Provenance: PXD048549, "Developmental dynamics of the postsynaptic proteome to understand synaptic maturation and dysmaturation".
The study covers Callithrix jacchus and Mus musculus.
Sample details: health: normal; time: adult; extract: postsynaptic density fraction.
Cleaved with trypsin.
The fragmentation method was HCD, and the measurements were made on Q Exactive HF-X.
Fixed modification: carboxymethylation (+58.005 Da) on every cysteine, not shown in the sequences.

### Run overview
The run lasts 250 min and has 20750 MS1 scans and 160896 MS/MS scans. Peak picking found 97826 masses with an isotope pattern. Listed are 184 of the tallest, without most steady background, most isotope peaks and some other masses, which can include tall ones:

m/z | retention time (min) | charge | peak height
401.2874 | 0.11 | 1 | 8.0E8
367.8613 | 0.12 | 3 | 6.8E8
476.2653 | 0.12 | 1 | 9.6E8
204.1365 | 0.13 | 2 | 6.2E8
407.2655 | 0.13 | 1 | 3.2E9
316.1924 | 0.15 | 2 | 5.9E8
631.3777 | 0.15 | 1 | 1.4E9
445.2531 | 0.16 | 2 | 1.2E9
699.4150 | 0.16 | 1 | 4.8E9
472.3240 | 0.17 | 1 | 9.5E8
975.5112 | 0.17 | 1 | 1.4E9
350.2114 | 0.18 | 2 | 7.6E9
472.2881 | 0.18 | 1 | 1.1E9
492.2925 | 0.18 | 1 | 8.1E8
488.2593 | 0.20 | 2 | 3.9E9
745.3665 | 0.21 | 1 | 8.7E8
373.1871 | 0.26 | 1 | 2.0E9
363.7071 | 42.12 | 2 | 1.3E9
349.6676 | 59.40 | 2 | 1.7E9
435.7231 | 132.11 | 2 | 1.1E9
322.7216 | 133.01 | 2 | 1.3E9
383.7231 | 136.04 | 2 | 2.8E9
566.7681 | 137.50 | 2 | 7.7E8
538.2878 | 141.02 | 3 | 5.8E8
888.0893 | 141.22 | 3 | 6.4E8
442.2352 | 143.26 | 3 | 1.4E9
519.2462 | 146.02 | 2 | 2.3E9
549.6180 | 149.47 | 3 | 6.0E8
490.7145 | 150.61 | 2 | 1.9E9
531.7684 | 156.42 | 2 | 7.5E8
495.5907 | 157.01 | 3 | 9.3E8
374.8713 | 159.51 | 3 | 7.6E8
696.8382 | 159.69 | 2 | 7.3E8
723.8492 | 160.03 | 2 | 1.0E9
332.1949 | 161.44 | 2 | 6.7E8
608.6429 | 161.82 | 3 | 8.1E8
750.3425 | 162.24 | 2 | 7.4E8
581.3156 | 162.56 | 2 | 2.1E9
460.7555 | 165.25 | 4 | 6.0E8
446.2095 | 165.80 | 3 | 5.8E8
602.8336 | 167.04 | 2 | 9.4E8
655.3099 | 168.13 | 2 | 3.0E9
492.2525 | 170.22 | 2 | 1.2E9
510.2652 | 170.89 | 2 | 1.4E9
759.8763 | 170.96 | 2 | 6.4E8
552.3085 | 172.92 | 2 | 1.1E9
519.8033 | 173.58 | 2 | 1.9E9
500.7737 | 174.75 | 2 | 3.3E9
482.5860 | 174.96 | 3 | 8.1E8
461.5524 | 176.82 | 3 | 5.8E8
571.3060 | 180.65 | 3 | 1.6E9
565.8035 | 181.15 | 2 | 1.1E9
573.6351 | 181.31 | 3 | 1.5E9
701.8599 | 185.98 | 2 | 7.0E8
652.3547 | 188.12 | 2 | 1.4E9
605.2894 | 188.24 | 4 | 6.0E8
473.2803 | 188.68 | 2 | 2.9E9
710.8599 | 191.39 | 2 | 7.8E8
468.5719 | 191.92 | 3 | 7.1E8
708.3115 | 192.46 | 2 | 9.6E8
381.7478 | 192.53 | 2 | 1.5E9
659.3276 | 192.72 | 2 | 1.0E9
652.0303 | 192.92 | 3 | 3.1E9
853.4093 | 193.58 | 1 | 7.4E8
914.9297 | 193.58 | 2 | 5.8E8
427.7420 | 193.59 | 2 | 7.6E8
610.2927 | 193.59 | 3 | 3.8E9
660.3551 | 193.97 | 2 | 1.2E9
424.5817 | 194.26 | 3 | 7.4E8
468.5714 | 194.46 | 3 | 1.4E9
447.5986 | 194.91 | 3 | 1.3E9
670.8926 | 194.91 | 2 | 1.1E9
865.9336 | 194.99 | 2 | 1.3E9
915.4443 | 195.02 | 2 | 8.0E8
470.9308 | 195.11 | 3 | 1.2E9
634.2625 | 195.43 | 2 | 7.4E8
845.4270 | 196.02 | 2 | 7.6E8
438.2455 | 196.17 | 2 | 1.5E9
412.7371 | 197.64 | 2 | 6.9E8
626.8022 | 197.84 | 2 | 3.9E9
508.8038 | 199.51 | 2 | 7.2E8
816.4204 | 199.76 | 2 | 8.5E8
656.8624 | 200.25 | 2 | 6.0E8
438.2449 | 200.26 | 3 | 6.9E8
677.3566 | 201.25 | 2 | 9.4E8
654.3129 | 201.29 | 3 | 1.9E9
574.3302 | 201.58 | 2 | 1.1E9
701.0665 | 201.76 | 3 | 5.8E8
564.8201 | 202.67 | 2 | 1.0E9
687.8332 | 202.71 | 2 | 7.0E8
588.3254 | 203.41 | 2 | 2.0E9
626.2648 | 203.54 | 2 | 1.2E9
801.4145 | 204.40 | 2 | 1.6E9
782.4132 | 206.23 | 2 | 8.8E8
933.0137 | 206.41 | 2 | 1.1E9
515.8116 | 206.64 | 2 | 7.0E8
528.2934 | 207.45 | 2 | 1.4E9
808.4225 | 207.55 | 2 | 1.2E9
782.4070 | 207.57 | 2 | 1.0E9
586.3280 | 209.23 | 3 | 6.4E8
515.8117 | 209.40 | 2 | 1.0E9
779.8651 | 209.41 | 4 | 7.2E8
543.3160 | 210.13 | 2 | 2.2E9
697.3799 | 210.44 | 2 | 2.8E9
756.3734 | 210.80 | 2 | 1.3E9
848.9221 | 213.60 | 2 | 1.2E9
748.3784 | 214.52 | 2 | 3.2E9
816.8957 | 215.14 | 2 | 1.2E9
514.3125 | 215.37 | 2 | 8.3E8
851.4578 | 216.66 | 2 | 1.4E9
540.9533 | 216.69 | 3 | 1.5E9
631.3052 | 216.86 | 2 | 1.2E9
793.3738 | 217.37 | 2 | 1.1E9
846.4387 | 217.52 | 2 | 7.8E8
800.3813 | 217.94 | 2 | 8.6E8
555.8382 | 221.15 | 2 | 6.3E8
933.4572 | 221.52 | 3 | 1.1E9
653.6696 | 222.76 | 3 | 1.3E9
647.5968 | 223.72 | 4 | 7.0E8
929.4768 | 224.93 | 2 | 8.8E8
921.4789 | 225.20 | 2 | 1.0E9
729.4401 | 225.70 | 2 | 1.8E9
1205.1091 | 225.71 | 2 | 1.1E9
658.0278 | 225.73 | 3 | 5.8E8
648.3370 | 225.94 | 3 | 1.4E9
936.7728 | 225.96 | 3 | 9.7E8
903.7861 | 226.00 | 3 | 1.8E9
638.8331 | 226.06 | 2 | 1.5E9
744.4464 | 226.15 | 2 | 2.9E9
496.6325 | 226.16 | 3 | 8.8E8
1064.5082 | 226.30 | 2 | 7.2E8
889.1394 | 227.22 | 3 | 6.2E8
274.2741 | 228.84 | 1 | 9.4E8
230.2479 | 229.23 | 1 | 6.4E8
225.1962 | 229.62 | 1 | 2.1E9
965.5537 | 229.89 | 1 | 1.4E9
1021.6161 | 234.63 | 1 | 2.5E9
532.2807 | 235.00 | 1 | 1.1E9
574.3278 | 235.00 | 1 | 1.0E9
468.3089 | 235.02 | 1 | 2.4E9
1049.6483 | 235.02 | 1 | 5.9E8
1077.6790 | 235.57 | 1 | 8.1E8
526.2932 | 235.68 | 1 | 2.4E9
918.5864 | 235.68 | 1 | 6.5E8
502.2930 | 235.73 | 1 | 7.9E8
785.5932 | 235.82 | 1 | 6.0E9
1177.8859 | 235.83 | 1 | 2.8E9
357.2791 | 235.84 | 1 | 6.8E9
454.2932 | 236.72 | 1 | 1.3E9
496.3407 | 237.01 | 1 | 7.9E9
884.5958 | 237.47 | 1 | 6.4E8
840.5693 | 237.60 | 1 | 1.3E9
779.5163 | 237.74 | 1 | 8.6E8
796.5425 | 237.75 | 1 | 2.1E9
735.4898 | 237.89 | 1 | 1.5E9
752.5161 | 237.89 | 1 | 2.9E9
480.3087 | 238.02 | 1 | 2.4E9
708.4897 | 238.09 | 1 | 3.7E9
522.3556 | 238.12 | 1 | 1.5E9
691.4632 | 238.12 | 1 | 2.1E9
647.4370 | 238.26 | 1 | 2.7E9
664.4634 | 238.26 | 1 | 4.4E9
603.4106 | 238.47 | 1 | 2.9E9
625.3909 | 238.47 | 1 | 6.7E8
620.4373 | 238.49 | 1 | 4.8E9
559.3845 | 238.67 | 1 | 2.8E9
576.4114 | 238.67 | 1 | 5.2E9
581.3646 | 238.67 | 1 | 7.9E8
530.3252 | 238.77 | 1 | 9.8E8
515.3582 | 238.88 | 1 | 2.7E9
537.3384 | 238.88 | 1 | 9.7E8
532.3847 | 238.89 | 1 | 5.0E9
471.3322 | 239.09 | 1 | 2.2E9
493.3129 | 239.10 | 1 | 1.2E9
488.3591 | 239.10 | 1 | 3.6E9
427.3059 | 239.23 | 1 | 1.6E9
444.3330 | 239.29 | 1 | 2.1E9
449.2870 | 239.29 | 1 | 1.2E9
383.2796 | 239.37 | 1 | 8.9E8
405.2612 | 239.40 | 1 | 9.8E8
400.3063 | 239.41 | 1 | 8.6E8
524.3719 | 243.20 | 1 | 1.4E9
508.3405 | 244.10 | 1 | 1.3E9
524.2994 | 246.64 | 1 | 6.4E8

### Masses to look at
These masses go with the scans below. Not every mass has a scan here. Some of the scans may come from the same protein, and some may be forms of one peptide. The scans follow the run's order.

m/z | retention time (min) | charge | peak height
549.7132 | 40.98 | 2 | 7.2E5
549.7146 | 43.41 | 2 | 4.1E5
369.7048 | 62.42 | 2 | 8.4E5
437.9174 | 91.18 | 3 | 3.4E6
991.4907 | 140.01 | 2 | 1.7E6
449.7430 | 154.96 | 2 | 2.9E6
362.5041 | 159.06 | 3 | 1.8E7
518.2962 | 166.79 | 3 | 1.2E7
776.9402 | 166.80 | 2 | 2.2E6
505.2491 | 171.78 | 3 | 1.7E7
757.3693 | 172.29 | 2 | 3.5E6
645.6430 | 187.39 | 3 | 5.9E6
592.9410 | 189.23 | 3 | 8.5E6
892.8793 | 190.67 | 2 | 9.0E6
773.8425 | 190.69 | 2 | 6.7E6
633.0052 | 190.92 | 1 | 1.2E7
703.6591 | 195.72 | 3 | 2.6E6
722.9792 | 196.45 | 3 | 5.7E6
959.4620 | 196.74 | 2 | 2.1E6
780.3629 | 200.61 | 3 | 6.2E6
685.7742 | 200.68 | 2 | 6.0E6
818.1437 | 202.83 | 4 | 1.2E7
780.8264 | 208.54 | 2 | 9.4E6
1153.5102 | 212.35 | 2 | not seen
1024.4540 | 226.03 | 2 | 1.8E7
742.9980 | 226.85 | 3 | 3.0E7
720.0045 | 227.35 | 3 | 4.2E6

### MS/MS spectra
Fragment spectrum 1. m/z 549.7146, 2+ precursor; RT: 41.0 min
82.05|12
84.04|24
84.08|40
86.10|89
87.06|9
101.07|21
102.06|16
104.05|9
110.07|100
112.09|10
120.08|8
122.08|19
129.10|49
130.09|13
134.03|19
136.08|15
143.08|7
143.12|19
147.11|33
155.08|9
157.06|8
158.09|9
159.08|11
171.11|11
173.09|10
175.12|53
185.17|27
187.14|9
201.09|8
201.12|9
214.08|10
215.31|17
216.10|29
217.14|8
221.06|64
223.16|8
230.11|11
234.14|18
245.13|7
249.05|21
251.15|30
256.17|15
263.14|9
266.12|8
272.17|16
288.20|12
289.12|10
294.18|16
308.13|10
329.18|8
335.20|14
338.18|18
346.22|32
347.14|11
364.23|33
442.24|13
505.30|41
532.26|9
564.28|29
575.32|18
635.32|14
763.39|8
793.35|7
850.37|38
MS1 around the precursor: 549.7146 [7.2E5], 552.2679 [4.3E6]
Leading candidate: SCGGCGTEIR - 99%
Protein: Actin-binding LIM protein 2 (ABLIM2, U3DGY2)
Explained peaks: 86.10 (imm. L/I), 221.06 (a2+), 175.12 (y1+), 850.37 (y8+), 84.04 (imm. E-H2O), 249.05 (b2+), 575.32 (y5+), 102.06 (imm. E), 288.20 (y2+), 112.09 (imm. R-NH3), 158.09 (y1-NH3+), 793.35 (y7+)

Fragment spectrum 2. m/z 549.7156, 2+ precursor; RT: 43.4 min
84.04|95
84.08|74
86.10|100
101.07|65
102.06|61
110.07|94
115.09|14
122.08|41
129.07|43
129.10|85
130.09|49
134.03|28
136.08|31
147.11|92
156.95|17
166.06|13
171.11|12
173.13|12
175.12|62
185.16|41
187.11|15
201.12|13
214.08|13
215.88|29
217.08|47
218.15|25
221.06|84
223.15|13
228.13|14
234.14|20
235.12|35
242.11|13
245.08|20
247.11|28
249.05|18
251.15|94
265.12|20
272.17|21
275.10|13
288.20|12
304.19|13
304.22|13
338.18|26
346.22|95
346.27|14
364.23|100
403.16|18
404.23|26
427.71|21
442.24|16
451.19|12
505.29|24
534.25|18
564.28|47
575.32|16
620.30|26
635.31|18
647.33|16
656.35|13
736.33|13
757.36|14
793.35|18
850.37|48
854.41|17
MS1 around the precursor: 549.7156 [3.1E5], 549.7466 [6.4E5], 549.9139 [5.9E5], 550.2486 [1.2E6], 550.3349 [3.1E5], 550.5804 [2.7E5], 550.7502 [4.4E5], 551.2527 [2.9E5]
The same precursor as scan 1, but 2 min later. Recurring here: scan 1's b2+, y1+, y2+, y5+, y7+ and y8+.
Leading candidate: SCGGCGTEIR - 99%
Protein: Actin-binding LIM protein 2 (ABLIM2, U3DGY2)
Explained peaks: 86.10 (imm. L/I), 84.04 (imm. E-H2O), 221.06 (a2+), 175.12 (y1+), 102.06 (imm. E), 850.37 (y8+), 793.35 (y7+), 249.05 (b2+), 575.32 (y5+), 736.33 (y6+), 288.20 (y2+)

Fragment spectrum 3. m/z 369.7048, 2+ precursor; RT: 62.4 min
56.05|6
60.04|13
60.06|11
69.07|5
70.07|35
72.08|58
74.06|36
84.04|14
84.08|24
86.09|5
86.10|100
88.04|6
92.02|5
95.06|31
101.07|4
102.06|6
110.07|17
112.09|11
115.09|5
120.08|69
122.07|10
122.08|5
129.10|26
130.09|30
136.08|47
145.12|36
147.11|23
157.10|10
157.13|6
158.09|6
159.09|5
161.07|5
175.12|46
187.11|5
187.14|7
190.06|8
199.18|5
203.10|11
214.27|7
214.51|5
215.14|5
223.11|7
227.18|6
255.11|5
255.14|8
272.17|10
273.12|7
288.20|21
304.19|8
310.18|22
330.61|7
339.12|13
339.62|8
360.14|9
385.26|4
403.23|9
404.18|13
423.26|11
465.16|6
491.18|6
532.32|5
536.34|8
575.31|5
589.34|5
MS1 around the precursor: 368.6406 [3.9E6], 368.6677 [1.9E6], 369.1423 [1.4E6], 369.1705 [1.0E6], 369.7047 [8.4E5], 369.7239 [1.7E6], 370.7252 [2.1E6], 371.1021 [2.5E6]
Leading candidate: no peptide assigned

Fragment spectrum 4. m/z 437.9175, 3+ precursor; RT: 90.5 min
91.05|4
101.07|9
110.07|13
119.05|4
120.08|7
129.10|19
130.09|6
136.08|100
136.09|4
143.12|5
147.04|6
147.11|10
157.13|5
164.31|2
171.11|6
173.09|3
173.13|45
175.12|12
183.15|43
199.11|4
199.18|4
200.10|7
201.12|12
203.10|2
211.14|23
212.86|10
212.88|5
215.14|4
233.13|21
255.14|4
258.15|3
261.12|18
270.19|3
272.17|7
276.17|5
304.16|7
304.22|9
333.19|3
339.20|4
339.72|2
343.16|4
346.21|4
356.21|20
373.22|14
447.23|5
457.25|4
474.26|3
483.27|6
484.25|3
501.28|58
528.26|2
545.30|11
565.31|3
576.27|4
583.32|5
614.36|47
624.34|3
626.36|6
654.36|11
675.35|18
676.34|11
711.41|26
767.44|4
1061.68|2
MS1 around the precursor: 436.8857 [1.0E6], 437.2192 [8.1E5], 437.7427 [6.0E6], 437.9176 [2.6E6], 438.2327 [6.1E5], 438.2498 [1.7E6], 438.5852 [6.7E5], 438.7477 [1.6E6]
Leading candidate: LRPESALAQAQK - 90%
Protein: Mitochondrial import receptor subunit TOM70 (TOMM70A, U3AT82)
Explained peaks: 129.10 (y1-H2O+), 175.12 (b3-H2O++), 654.36 (b6+), 545.30 (y5+), 147.11 (y1+), 101.07 (imm. Q), 626.36 (a6+), 130.09 (y1-NH3+), 583.32 (b5+), 346.21 (y3+), 767.44 (b7+), 258.15 (y2-NH3+), 565.31 (b5-H2O+), 474.26 (y4+), 270.19 (b2+)
Looks chimeric with: YPIQTPR, 2+, precursor 437.74. Ions: 261.12 (b2+), 272.17 (y2+), 373.22 (y3+), 501.28 (y4+), 614.36 (y5+), 711.41 (y6+)

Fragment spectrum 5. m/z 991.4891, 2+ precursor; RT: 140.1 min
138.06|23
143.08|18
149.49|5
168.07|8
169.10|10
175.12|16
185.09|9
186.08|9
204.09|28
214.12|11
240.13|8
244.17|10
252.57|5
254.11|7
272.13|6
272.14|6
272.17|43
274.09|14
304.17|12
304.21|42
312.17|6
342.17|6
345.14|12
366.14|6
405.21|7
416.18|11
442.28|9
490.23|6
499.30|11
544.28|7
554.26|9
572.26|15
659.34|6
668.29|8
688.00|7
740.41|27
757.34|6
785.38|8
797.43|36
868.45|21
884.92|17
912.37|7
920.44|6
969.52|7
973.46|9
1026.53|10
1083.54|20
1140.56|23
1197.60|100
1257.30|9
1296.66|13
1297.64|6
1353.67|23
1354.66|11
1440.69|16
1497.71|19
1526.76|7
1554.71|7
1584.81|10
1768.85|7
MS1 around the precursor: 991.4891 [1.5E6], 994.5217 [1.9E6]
Leading candidate: AAAPSSGSGVGGGGTAGPGSGGLPR - 99%
Protein: Mitochondrial import receptor subunit TOM70 (TOMM70A, U3AT82)
Explained peaks: 1197.60 (y15+), 272.17 (y2+), 797.43 (y9+), 740.41 (y8+), 1140.56 (y14+), 1353.67 (y17+), 868.45 (y10+), 1083.54 (y13+), 143.08 (b2+), 884.92 (y22++), 175.12 (y1+), 1296.66 (y16+), 499.30 (y5+), 416.18 (int. PSSGS), 214.12 (b3+), 1026.53 (y12+), 169.10 (int. AP), 442.28 (y4+), 185.09 (int. PS), 240.13 (int. AAP), 785.38 (b10+), 668.29 (b9-H2O+), 1768.85 (y22+), 969.52 (y11+), 920.44 (y23++)

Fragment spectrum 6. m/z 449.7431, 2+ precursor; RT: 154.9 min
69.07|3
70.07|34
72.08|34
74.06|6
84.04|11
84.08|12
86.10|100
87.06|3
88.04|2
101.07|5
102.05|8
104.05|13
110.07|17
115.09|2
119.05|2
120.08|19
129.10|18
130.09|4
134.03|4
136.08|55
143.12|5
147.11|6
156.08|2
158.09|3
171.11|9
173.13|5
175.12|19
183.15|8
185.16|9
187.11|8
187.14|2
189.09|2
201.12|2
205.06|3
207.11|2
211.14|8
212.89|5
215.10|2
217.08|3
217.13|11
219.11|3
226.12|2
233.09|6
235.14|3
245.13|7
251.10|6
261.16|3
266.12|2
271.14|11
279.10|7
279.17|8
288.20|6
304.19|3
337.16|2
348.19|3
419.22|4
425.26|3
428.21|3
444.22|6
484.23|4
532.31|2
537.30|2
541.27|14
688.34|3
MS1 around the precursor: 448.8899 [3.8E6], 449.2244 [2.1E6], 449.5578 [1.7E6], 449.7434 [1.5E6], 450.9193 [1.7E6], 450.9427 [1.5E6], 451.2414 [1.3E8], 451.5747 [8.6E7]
Leading candidate: LPFPPGDR - 95%
Protein: Actin-binding LIM protein 2 (ABLIM2, U3DGY2)
Explained peaks: 86.10 (imm. L/I), 70.07 (imm. P), 175.12 (y1+), 120.08 (imm. F), 541.27 (y5+), 271.14 (y5++), 211.14 (b2+), 183.15 (a2+), 444.22 (y4+), 688.34 (y6+), 158.09 (y1-NH3+), 88.04 (imm. D)
Looks chimeric with: HQAFMAELASNK, 3+, precursor 449.56. Ions: 147.11 (y1+), 261.16 (y2+), 266.12 (b2+), 337.16 (b3+), 348.19 (y3+), 419.22 (y4+), 484.23 (b4+), 532.31 (y5+)

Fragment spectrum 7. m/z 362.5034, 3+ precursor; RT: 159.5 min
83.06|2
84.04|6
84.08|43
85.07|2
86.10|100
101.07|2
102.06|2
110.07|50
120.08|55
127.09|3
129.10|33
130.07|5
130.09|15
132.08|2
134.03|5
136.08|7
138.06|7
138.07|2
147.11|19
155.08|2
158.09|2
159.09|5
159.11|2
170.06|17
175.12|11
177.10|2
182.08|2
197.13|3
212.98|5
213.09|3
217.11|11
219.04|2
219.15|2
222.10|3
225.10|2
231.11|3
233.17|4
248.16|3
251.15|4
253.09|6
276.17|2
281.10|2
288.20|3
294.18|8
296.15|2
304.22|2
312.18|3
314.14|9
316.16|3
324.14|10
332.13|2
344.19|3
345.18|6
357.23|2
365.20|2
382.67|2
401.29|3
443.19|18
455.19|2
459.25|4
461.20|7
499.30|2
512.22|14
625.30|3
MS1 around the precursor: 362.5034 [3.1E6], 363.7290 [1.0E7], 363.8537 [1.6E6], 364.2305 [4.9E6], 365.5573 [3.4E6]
Leading candidate: HWHLGCFK - 99%
Protein: Actin-binding LIM protein 2 (ABLIM2, U3DGY2)
Explained peaks: 86.10 (imm. L/I), 120.08 (imm. F), 110.07 (imm. H), 84.08 (imm. K-NH3), 129.10 (y1-H2O+), 147.11 (y1+), 443.19 (b3-H2O+), 130.09 (y1-NH3+), 512.22 (y4+), 324.14 (b2+), 294.18 (y2+), 461.20 (b3+), 159.09 (imm. W), 251.15 (int. HL), 625.30 (y5+), 316.16 (b5++), 222.10 (b3-H2O++), 231.11 (b3++), 296.15 (a2+), 455.19 (y3+), 219.04 (int. GC), 276.17 (y2-H2O+)

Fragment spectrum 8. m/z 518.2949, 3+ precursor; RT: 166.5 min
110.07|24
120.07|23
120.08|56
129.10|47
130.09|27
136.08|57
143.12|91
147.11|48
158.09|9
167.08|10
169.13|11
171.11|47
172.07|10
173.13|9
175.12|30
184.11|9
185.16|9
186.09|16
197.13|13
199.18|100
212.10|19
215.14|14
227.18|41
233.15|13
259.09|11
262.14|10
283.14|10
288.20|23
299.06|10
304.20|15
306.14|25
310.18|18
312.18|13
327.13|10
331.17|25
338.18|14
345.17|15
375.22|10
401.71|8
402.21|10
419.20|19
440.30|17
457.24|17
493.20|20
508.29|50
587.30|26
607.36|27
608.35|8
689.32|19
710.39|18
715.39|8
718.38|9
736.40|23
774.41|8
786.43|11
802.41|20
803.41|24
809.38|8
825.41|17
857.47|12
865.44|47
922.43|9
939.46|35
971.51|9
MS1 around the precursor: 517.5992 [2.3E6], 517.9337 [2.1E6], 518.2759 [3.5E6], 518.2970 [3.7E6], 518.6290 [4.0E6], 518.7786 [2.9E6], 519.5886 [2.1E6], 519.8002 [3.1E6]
Leading candidate: LLIGNANAAKPDLDK - 99%
Protein: Mitochondrial import receptor subunit TOM70 (TOMM70A, U3AT82)
Explained peaks: 199.18 (a2+), 147.11 (y1+), 129.10 (y1-H2O+), 227.18 (b2+), 130.09 (y1-NH3+), 857.47 (y8+), 786.43 (y7+), 262.14 (y2+), 375.22 (y3+), 971.51 (y9+), 715.39 (y6+)

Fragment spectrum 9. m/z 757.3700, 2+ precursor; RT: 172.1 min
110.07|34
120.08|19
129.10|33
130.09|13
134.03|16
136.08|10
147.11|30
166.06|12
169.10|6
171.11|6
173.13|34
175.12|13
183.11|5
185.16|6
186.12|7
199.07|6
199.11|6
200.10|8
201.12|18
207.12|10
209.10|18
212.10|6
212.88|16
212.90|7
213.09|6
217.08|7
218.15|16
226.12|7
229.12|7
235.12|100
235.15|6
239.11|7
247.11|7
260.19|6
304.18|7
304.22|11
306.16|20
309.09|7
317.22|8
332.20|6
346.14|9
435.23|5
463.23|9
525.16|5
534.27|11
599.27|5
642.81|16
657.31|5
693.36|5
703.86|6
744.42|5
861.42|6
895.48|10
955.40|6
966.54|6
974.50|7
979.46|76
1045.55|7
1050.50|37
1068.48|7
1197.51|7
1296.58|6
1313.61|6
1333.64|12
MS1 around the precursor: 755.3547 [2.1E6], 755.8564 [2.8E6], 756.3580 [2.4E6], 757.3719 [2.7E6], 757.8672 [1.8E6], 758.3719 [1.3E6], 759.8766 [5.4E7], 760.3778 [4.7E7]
Leading candidate: SLCDAAHAQIEVAK - 99%
Protein: Mitochondrial import receptor subunit TOM70 (TOMM70A, U3AT82)
Explained peaks: 110.07 (imm. H), 173.13 (a2+), 129.10 (y1-H2O+), 147.11 (y1+), 201.12 (b2+), 218.15 (y2+), 130.09 (y1-NH3+), 895.48 (y8+), 317.22 (y3+), 1068.48 (b10+), 1197.51 (b11+), 1313.61 (y12+), 1296.58 (b12+), 966.54 (y9+), 955.40 (b9+), 183.11 (b2-H2O+), 657.31 (y12++), 599.27 (b11++)

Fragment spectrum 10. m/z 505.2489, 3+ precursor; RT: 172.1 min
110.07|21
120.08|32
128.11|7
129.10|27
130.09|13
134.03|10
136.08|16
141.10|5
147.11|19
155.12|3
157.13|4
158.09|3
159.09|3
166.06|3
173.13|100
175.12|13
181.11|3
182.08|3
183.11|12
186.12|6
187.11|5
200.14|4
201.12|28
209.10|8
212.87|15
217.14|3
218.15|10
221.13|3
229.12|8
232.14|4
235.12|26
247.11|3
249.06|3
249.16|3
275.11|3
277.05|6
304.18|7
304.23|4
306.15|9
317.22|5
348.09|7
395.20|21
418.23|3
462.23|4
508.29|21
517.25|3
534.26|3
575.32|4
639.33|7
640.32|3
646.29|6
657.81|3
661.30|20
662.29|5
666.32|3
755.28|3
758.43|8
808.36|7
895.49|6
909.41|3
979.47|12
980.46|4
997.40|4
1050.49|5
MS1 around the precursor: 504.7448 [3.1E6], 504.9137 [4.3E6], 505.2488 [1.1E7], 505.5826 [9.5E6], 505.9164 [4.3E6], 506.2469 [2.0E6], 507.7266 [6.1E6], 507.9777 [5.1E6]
Same neutral mass as scan 9, at another charge and at about the same time. Recurring here: scan 9's b2+, y1+, y2+, y3+ and y8+.
Leading candidate: SLCDAAHAQIEVAK - 90%
Protein: Mitochondrial import receptor subunit TOM70 (TOMM70A, U3AT82)
Explained peaks: 173.13 (a2+), 201.12 (b2+), 129.10 (y1-H2O+), 110.07 (imm. H), 147.11 (y1+), 130.09 (y1-NH3+), 183.11 (b2-H2O+), 218.15 (y2+), 758.43 (y7+), 348.09 (int. CDA), 895.49 (y8+), 317.22 (y3+), 200.14 (y2-H2O+)
Looks chimeric with: IDPHAPNEMLYGR, 3+, precursor 504.91. Ions: 175.12 (y1+), 229.12 (b2+), 232.14 (y2+), 395.20 (y3+), 508.29 (y4+), 534.26 (b5+), 639.33 (y5+), 979.47 (y8+)

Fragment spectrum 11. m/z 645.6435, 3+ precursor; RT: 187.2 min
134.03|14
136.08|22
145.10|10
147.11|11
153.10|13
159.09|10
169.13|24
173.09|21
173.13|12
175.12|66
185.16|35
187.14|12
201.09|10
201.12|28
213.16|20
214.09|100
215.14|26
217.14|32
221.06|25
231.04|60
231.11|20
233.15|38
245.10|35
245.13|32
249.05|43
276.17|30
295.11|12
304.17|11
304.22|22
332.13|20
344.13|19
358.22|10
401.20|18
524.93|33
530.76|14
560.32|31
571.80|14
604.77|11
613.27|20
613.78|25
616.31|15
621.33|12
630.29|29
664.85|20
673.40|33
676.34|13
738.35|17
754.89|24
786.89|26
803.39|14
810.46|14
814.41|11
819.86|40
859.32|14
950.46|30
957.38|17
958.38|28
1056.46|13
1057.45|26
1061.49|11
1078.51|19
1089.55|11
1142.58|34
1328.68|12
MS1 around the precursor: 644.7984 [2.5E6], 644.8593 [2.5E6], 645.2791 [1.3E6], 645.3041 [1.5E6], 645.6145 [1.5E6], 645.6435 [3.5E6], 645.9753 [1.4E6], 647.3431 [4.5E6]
Leading candidate: CSLPM[Oxidation]SVGSSTHLSQGLR as its M+1 isotope - 99%
Protein: Actin-binding LIM protein 2 (ABLIM2, U3DGY2)
Explained peaks: 175.12 (y1+), 231.04 (b2-H2O+), 249.05 (b2+), 1142.58 (y11+), 673.40 (y6+), 524.93 (y15+++), 560.32 (y5+), 786.89 (y15++), 221.06 (a2+), 754.89 (y15-CH4SO++), 664.85 (y13++), 332.13 (int. PM[Oxidation]S), 344.13 (b3-H2O+), 810.46 (y7+), 134.03 (a1+), 571.80 (y11++), 621.33 (y12++), 1328.68 (y13+)

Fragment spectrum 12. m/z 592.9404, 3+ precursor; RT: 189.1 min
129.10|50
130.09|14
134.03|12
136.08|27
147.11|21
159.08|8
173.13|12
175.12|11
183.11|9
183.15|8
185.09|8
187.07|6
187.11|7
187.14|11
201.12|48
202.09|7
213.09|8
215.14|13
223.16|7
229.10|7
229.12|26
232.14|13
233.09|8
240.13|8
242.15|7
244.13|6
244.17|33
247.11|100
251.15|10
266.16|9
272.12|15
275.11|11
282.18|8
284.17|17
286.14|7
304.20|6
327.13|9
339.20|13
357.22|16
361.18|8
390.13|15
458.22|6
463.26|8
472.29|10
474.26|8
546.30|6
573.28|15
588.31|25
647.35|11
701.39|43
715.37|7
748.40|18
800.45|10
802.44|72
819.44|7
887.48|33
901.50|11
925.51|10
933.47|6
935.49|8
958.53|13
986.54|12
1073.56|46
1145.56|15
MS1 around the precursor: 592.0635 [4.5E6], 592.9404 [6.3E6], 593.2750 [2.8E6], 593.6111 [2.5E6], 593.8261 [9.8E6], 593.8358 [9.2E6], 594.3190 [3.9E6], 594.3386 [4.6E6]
Leading candidate: CIDLEPDNATTYVHK - 99%
Protein: Mitochondrial import receptor subunit TOM70 (TOMM70A, U3AT82)
Explained peaks: 247.11 (a2+), 129.10 (y1-H2O+), 136.08 (imm. Y), 147.11 (y1+), 748.40 (y6+), 284.17 (y2+), 1145.56 (y10+), 573.28 (y10++), 390.13 (b3+), 130.09 (y1-NH3+), 134.03 (a1+), 275.11 (b2+), 647.35 (y5+), 266.16 (y2-H2O+), 327.13 (int. PDN), 819.44 (y7+), 933.47 (y8+), 546.30 (y4+)

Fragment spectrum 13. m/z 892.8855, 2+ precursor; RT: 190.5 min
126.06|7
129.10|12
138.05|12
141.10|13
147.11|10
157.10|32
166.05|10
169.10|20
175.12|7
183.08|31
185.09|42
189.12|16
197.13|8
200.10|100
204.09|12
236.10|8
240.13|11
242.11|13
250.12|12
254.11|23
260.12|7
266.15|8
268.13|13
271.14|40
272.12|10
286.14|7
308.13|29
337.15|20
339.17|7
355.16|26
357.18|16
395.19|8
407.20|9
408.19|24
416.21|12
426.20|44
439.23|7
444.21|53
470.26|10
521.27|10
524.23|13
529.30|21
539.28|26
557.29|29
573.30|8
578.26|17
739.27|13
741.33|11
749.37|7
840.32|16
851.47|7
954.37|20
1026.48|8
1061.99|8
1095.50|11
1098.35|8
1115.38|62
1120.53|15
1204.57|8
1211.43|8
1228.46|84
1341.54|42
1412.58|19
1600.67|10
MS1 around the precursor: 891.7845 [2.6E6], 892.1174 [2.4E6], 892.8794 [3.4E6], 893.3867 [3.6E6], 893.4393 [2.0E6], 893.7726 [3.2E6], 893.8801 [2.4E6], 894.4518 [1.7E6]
Leading candidate: SPSTAILCNTCGNVCK - 90%
Protein: Actin-binding LIM protein 2 (ABLIM2, U3DGY2)
Explained peaks: 1228.46 (y10+), 1115.38 (y9+), 444.21 (b5+), 426.20 (b5-H2O+), 1341.54 (y11+), 185.09 (b2+), 271.14 (int. GNV), 157.10 (a2+), 557.29 (b6+), 308.13 (y2+), 355.16 (b4-H2O+), 539.28 (b6-H2O+), 254.11 (b3-H2O+), 529.30 (a6+), 954.37 (y8+), 1412.58 (y12+), 578.26 (y5+), 840.32 (y7+), 357.18 (int. PSTA), 242.11 (int. STA-H2O), 739.27 (y6+), 268.13 (int. PST-H2O), 416.21 (a5+), 129.10 (y1-H2O+), 272.12 (b3+), 1600.67 (y14+), 470.26 (int. PSTAI), 147.11 (y1+), 407.20 (y3+), 1211.43 (y10-NH3+), 1098.35 (y9-NH3+), 286.14 (int. PST), 260.12 (int. STA)

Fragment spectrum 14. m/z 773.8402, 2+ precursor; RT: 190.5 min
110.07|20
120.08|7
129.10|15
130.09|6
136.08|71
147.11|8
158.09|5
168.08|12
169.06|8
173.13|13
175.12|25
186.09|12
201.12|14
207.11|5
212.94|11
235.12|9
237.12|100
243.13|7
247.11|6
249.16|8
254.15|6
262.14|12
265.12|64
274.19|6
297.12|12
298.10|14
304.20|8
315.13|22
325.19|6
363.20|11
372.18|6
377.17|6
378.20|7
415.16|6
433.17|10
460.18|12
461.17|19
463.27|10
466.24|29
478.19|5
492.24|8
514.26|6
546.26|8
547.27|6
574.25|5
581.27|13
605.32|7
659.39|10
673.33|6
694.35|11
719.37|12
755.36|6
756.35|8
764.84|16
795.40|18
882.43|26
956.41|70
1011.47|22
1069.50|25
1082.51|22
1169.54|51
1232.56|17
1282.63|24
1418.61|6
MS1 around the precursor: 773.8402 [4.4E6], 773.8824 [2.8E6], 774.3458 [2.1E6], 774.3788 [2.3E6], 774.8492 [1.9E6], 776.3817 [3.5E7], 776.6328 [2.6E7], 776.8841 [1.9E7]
Leading candidate: QGEYICTLDYQR - 90%
Protein: Actin-binding LIM protein 2 (ABLIM2, U3DGY2)
Explained peaks: 136.08 (imm. Y), 956.41 (y7+), 466.24 (y3+), 175.12 (y1+), 1069.50 (y8+), 315.13 (b3+), 461.17 (b4-NH3+), 795.40 (y6+), 1232.56 (y9+), 764.84 (p-H2O++), 298.10 (b3-NH3+), 581.27 (y4+), 297.12 (b3-H2O+), 460.18 (b4-H2O+), 186.09 (b2+), 168.08 (b2-H2O+), 694.35 (y5+), 169.06 (b2-NH3+), 1418.61 (y11+), 478.19 (b4+), 158.09 (a2+), 574.25 (b5-NH3+)
Looks chimeric with: TYLSAEYNLETSR, 2+, precursor 773.88. Ions: 265.12 (b2+), 363.20 (y3+), 378.20 (b3+), 492.24 (y4+), 605.32 (y5+), 719.37 (y6+), 882.43 (y7+), 1011.47 (y8+), 1082.51 (y9+), 1169.54 (y10+), 1282.63 (y11+)

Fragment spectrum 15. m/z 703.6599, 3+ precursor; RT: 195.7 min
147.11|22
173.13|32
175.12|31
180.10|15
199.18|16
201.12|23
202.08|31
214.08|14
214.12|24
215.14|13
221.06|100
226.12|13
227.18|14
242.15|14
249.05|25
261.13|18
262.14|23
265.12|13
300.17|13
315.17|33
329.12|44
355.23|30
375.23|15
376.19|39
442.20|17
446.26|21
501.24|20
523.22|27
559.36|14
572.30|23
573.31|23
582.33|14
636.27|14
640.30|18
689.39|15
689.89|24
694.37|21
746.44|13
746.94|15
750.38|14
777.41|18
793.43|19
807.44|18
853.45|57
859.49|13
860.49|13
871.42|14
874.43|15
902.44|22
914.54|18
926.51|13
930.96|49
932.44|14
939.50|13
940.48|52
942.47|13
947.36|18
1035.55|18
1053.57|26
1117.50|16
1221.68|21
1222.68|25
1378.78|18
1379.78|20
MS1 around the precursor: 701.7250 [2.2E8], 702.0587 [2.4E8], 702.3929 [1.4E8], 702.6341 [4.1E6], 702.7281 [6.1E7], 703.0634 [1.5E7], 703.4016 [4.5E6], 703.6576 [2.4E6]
Leading candidate: SCGGCGTEIRN[Deamidated]GQALVALDK - 85%; else something unlisted - 15%
Protein: Actin-binding LIM protein 2 (ABLIM2, U3DGY2)
Explained peaks: 221.06 (a2+), 930.96 (y18++), 355.23 (int. ALVA), 249.05 (b2+), 262.14 (y2+), 147.11 (y1+), 902.44 (y17++), 446.26 (y4+), 793.43 (y15++), 914.54 (y9+), 375.23 (y3+)

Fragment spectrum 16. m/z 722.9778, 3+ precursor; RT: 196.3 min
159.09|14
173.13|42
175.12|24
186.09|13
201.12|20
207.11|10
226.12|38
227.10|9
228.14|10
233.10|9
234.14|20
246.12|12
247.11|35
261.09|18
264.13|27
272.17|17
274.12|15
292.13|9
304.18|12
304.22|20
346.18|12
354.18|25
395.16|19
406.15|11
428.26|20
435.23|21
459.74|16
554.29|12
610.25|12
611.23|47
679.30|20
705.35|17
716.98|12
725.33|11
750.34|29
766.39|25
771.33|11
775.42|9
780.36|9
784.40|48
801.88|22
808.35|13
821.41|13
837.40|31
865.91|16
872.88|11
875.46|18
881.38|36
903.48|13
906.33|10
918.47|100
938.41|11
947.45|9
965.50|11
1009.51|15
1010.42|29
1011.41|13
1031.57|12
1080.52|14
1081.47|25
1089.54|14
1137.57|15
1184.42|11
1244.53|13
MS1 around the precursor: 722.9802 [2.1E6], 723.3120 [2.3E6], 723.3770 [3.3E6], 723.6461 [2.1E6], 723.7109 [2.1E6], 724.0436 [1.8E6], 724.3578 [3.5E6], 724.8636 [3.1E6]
Leading candidate: QYMEEENYDKIISECSK - 99%
Protein: Mitochondrial import receptor subunit TOM70 (TOMM70A, U3AT82)
Explained peaks: 611.23 (y5+), 837.40 (y7+), 264.13 (a2+), 234.14 (y2+), 395.16 (y3+), 274.12 (b2-H2O+), 1080.52 (y9+), 1011.41 (y16-NH3++), 808.35 (y13++), 716.98 (p-H2O+++), 1184.42 (b9-H2O+), 965.50 (y8+), 872.88 (y14++), 938.41 (y15++), 406.15 (b3-NH3+), 906.33 (b7-H2O+), 292.13 (b2+)
Looks chimeric with: LSYAEMAEDYPR, 2+, precursor 722.82. Ions: 175.12 (y1+), 201.12 (b2+), 272.17 (y2+), 435.23 (y3+), 679.30 (y5+), 750.34 (y6+), 881.38 (y7+), 1010.42 (y8+), 1081.47 (y9+), 1244.53 (y10+)

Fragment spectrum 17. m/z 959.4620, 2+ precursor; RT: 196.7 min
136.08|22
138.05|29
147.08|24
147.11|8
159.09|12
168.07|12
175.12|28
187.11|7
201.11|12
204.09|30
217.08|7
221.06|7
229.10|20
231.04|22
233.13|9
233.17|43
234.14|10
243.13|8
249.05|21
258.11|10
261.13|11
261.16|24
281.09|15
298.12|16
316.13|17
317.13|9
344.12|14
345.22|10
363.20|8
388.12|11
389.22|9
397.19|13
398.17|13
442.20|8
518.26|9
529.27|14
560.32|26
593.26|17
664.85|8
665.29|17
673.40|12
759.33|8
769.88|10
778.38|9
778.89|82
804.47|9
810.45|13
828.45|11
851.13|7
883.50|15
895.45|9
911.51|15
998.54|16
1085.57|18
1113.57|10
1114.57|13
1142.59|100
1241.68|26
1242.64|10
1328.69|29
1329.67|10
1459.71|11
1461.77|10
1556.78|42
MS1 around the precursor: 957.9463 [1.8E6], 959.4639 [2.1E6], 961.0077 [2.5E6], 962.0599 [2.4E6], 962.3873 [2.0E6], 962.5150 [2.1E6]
Leading candidate: CSLPMSVGSSTHLSQGLR - 99%
Protein: Actin-binding LIM protein 2 (ABLIM2, U3DGY2)
Explained peaks: 1142.59 (y11+), 778.89 (y15++), 1556.78 (y15+), 1328.69 (y13+), 175.12 (y1+), 560.32 (y5+), 231.04 (b2-H2O+), 249.05 (b2+), 229.10 (int. PM), 1085.57 (y10+), 316.13 (int. PMS), 998.54 (y9+), 298.12 (int. PMS-H2O), 911.51 (y8+), 344.12 (b3-H2O+), 810.45 (y7+), 673.40 (y6+), 201.11 (int. PM-CO), 1459.71 (y14+), 769.88 (y15-H2O++), 345.22 (y3+), 664.85 (y13++), 221.06 (a2+), 187.11 (int. SV)

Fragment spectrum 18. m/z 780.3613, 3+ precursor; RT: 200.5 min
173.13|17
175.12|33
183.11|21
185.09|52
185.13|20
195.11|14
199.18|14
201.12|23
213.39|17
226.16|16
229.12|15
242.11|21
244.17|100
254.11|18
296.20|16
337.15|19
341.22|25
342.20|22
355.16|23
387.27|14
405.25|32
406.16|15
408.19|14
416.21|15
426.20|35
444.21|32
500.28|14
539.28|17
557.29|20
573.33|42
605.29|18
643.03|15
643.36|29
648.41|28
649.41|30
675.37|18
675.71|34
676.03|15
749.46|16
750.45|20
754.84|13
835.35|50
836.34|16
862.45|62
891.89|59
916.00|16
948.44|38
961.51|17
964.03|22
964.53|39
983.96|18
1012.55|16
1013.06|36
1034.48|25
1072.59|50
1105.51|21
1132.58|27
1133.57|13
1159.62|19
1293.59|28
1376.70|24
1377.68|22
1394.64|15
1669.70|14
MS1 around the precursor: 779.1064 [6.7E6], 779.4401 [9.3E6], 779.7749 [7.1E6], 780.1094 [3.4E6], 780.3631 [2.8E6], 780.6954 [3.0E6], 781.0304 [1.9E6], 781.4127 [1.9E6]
Relative to scan 13, this peptide measures about 554.31 Da heavier. The peaks in common include that scan's b2+, b5+ and b6+. Moved by the same mass: that scan's y2+ to 862.45 (y7+ here), y3+ to 961.51 (y8+ here), y5+ to 1132.58 (y10+ here), y6+ to 1293.59 (y11+ here), y7+ to 1394.64 (y12+ here).
Leading candidate: SPSTAILCNTCGNVCKGEVLR - 99%
Protein: Actin-binding LIM protein 2 (ABLIM2, U3DGY2)
Explained peaks: 862.45 (y7+), 891.89 (y15++), 185.09 (b2+), 835.35 (y14++), 573.33 (y5+), 948.44 (y16++), 426.20 (b5-H2O+), 175.12 (y1+), 444.21 (b5+), 1293.59 (y11+), 1132.58 (y10+), 1034.48 (y18++), 355.16 (b4-H2O+), 201.12 (int. EV-CO), 342.20 (int. EVL), 185.13 (int. AI), 557.29 (b6+), 983.96 (y17++), 254.11 (b3-H2O+), 539.28 (b6-H2O+), 961.51 (y8+), 229.12 (int. EV), 1394.64 (y12+), 416.21 (a5+), 1669.70 (y14+), 387.27 (y3+), 754.84 (y13++)

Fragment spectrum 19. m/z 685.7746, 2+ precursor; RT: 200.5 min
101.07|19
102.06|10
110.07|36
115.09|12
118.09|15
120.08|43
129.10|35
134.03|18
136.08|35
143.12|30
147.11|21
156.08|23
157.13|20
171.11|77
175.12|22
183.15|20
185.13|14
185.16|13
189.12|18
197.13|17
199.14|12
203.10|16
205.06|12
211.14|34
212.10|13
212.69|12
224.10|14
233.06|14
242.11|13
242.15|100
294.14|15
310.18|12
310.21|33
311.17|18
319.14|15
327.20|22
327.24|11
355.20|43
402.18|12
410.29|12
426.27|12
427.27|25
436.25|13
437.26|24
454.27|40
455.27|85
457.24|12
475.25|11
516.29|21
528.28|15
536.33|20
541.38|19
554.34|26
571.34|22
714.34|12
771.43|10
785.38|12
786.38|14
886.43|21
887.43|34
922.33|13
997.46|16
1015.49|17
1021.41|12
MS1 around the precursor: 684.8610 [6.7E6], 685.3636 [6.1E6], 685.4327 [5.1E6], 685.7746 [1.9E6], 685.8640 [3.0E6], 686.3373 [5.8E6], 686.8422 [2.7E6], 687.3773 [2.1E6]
Leading candidate: TYHPDCFVCAV - 80%; else something unlisted - 20%
Protein: Actin-binding LIM protein 2 (ABLIM2, U3DGY2), if the peptide is right
Explained peaks: 171.11 (y2-H2O+), 120.08 (imm. F), 110.07 (imm. H), 136.08 (imm. Y), 189.12 (y2+), 118.09 (y1+), 922.33 (b7+), 402.18 (b3+), 1021.41 (b8+)

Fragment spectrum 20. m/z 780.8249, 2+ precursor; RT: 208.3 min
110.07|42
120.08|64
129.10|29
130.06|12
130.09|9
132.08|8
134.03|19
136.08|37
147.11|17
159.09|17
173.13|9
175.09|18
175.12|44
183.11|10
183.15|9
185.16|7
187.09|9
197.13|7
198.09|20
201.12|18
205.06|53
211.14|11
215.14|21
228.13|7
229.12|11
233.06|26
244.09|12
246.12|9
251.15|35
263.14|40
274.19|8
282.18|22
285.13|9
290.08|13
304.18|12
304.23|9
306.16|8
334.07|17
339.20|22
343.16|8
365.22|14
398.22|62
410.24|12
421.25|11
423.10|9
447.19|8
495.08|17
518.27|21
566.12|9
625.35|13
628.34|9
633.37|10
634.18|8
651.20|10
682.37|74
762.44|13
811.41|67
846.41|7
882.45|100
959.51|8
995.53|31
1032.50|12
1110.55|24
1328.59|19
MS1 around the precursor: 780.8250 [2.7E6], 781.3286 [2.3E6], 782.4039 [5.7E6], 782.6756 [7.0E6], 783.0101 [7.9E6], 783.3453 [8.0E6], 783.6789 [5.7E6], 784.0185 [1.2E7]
Leading candidate: ACGCDLAEGGFFVR - 99%
Protein: Actin-binding LIM protein 2 (ABLIM2, U3DGY2)
Explained peaks: 882.45 (y8+), 682.37 (y6+), 811.41 (y7+), 120.08 (imm. F), 205.06 (a2+), 175.12 (y1+), 995.53 (y9+), 233.06 (b2+), 1110.55 (y10+), 1328.59 (y12+), 201.12 (int. DL-CO), 495.08 (int. CGCD), 334.07 (int. GCD), 290.08 (b3+), 244.09 (int. EGG), 229.12 (int. DL), 421.25 (y3+), 566.12 (b5+), 274.19 (y2+)

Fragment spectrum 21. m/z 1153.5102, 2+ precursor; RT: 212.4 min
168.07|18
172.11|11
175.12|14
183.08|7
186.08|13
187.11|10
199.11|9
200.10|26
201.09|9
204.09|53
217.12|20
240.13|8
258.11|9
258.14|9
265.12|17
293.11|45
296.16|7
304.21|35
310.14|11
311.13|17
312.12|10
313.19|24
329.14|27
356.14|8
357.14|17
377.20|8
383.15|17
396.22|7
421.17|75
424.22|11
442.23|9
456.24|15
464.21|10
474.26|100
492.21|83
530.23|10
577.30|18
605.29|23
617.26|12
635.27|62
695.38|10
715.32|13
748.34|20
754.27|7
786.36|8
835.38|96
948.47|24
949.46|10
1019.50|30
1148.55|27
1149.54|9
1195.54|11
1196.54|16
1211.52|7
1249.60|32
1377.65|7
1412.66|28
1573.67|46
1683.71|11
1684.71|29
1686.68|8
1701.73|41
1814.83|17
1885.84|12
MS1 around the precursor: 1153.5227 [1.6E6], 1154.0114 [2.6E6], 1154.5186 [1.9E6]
Leading candidate: YEQAIQCYTEAISLCPTEK - 99%
Protein: Mitochondrial import receptor subunit TOM70 (TOMM70A, U3AT82)
Explained peaks: 474.26 (y4+), 835.38 (y7+), 492.21 (b4+), 421.17 (b3+), 635.27 (y5+), 1573.67 (y13+), 293.11 (b2+), 1701.73 (y14+), 1249.60 (y11+), 1019.50 (y9+), 1684.71 (y14-NH3+), 1412.66 (y12+), 1148.55 (y10+), 329.14 (int. EQA), 200.10 (int. QA), 948.47 (y8+), 313.19 (int. QAI), 605.29 (b5+), 577.30 (a5+), 311.13 (int. EQA-H2O), 265.12 (a2+), 1814.83 (y15+), 456.24 (y4-H2O+), 617.26 (y5-H2O+), 1885.84 (y16+), 172.11 (int. QA-CO), 1683.71 (y14-H2O+), 464.21 (a4+), 258.11 (int. EQ), 201.09 (int. EA), 258.14 (y2-H2O+), 199.11 (int. PT), 442.23 (int. EQAI), 377.20 (y3+), 183.08 (int. EA-H2O)

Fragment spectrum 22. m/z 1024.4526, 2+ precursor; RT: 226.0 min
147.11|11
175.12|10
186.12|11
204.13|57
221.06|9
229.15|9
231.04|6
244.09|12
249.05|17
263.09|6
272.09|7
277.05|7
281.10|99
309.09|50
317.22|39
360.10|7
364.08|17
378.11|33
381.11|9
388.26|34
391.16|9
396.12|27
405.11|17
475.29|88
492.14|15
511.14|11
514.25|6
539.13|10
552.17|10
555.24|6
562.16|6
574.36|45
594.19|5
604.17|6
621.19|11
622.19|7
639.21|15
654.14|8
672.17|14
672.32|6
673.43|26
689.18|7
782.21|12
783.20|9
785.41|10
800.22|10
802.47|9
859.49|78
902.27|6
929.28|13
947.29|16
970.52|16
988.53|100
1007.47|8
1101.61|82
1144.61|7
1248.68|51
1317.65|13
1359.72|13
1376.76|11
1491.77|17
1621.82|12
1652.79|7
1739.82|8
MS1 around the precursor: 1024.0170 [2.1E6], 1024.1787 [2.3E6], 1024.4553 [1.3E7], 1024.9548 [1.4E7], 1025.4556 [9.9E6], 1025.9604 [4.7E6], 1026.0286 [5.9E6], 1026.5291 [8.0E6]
Leading candidate: CFSCDQFIEGEVVSALGK - 99%
Protein: Actin-binding LIM protein 2 (ABLIM2, U3DGY2)
Explained peaks: 988.53 (y10+), 281.10 (a2+), 475.29 (y5+), 1101.61 (y11+), 859.49 (y9+), 204.13 (y2+), 1248.68 (y12+), 309.09 (b2+), 574.36 (y6+), 317.22 (y3+), 388.26 (y4+), 378.11 (b3-H2O+), 396.12 (b3+), 673.43 (y7+), 1491.77 (y14+), 405.11 (int. CDQ), 364.08 (int. SCD), 249.05 (int. SC), 947.29 (b7+), 970.52 (y10-H2O+), 492.14 (int. SCDQ), 672.17 (b5+), 929.28 (b7-H2O+), 1359.72 (y13-NH3+), 782.21 (b6-H2O+), 244.09 (int. DQ), 186.12 (y2-H2O+), 147.11 (y1+), 800.22 (b6+), 552.17 (int. CDQF), 539.13 (b4-H2O+), 391.16 (int. DQF), 221.06 (int. SC-CO), 802.47 (y8+), 1739.82 (y16+), 277.05 (int. CD), 1652.79 (y15+), 231.04 (int. SC-H2O)

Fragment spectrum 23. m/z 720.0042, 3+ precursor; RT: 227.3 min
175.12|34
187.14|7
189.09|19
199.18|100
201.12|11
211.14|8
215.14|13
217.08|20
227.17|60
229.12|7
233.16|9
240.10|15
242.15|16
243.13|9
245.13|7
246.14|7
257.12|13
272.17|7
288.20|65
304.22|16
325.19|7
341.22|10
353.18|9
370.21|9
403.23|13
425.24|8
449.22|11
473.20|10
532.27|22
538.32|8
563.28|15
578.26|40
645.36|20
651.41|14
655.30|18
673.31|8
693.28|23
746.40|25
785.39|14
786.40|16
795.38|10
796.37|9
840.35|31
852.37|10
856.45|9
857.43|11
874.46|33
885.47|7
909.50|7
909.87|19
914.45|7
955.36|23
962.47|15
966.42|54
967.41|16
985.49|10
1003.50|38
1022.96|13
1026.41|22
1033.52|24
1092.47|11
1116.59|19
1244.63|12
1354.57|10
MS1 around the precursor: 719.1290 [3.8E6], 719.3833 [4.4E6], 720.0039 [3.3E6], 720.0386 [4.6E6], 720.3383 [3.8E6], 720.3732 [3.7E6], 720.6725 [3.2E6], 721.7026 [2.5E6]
Leading candidate: ILLDQVEEAVADFDECIR, carrying a sodium ion in place of a proton (+21.982 Da) at an undetermined site - 90%
Protein: Mitochondrial import receptor subunit TOM70 (TOMM70A, U3AT82)
Explained peaks: 199.18 (a2+), 288.20 (y2+), 227.17 (b2+), 966.42 (y16++), 578.26 (y4+), 175.12 (y1+), 840.35 (y6+), 1033.52 (b9+), 693.28 (y5+), 1026.41 (y8+), 909.87 (y15++), 242.15 (int. AVA), 962.47 (b8+), 1022.96 (y17++), 201.12 (int. LD-CO), 449.22 (y3+), 852.37 (y14++), 229.12 (int. LD)

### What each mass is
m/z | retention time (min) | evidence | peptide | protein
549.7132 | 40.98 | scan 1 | SCGGCGTEIR | ABLIM2
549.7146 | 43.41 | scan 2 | SCGGCGTEIR | ABLIM2
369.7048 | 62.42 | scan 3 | not assigned | -
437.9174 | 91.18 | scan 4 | LRPESALAQAQK | TOMM70A
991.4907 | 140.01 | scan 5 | AAAPSSGSGVGGGGTAGPGSGGLPR | TOMM70A
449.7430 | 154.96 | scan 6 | LPFPPGDR | ABLIM2
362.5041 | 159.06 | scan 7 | HWHLGCFK | ABLIM2
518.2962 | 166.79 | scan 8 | LLIGNANAAKPDLDK | TOMM70A
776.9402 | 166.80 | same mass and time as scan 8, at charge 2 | LLIGNANAAKPDLDK | TOMM70A
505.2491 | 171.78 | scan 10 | SLCDAAHAQIEVAK | TOMM70A
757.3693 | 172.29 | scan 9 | SLCDAAHAQIEVAK | TOMM70A
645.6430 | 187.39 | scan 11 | CSLPM[Oxidation]SVGSSTHLSQGLR as its M+1 isotope | ABLIM2
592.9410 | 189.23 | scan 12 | CIDLEPDNATTYVHK | TOMM70A
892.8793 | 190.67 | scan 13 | SPSTAILCNTCGNVCK | ABLIM2
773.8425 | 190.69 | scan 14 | QGEYICTLDYQR | ABLIM2
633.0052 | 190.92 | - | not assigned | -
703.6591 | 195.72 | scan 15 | SCGGCGTEIRN[Deamidated]GQALVALDK | ABLIM2
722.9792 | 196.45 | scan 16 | QYMEEENYDKIISECSK | TOMM70A
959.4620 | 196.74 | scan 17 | CSLPMSVGSSTHLSQGLR | ABLIM2
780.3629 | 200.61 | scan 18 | SPSTAILCNTCGNVCKGEVLR | ABLIM2
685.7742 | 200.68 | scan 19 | TYHPDCFVCAV (uncertain) | ABLIM2, if the peptide is right
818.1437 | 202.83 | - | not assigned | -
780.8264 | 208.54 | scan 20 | ACGCDLAEGGFFVR | ABLIM2
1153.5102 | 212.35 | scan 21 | YEQAIQCYTEAISLCPTEK | TOMM70A
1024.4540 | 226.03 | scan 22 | CFSCDQFIEGEVVSALGK | ABLIM2
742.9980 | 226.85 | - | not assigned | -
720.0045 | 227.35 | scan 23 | ILLDQVEEAVADFDECIR, carrying a sodium ion in place of a proton (+21.982 Da) at an undetermined site | TOMM70A

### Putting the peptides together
- Scans 1, 2, 6, 7, 11, 13, 14, 15, 17, 18, 20 and 22: 10 peptides of Actin-binding LIM protein 2 (ABLIM2, U3DGY2). These scans cover residues 17-37, 52-77, 83-100, 114-121 and 134-179 of its 622 residues. Scan 19 may belong here too.
- Scans 4, 5, 8, 9, 10, 12, 16, 21 and 23: 8 peptides of Mitochondrial import receptor subunit TOM70 (TOMM70A, U3AT82). These scans cover residues 14-38, 130-148, 303-319, 340-354, 412-441, 502-516 and 586-599 of its 608 residues.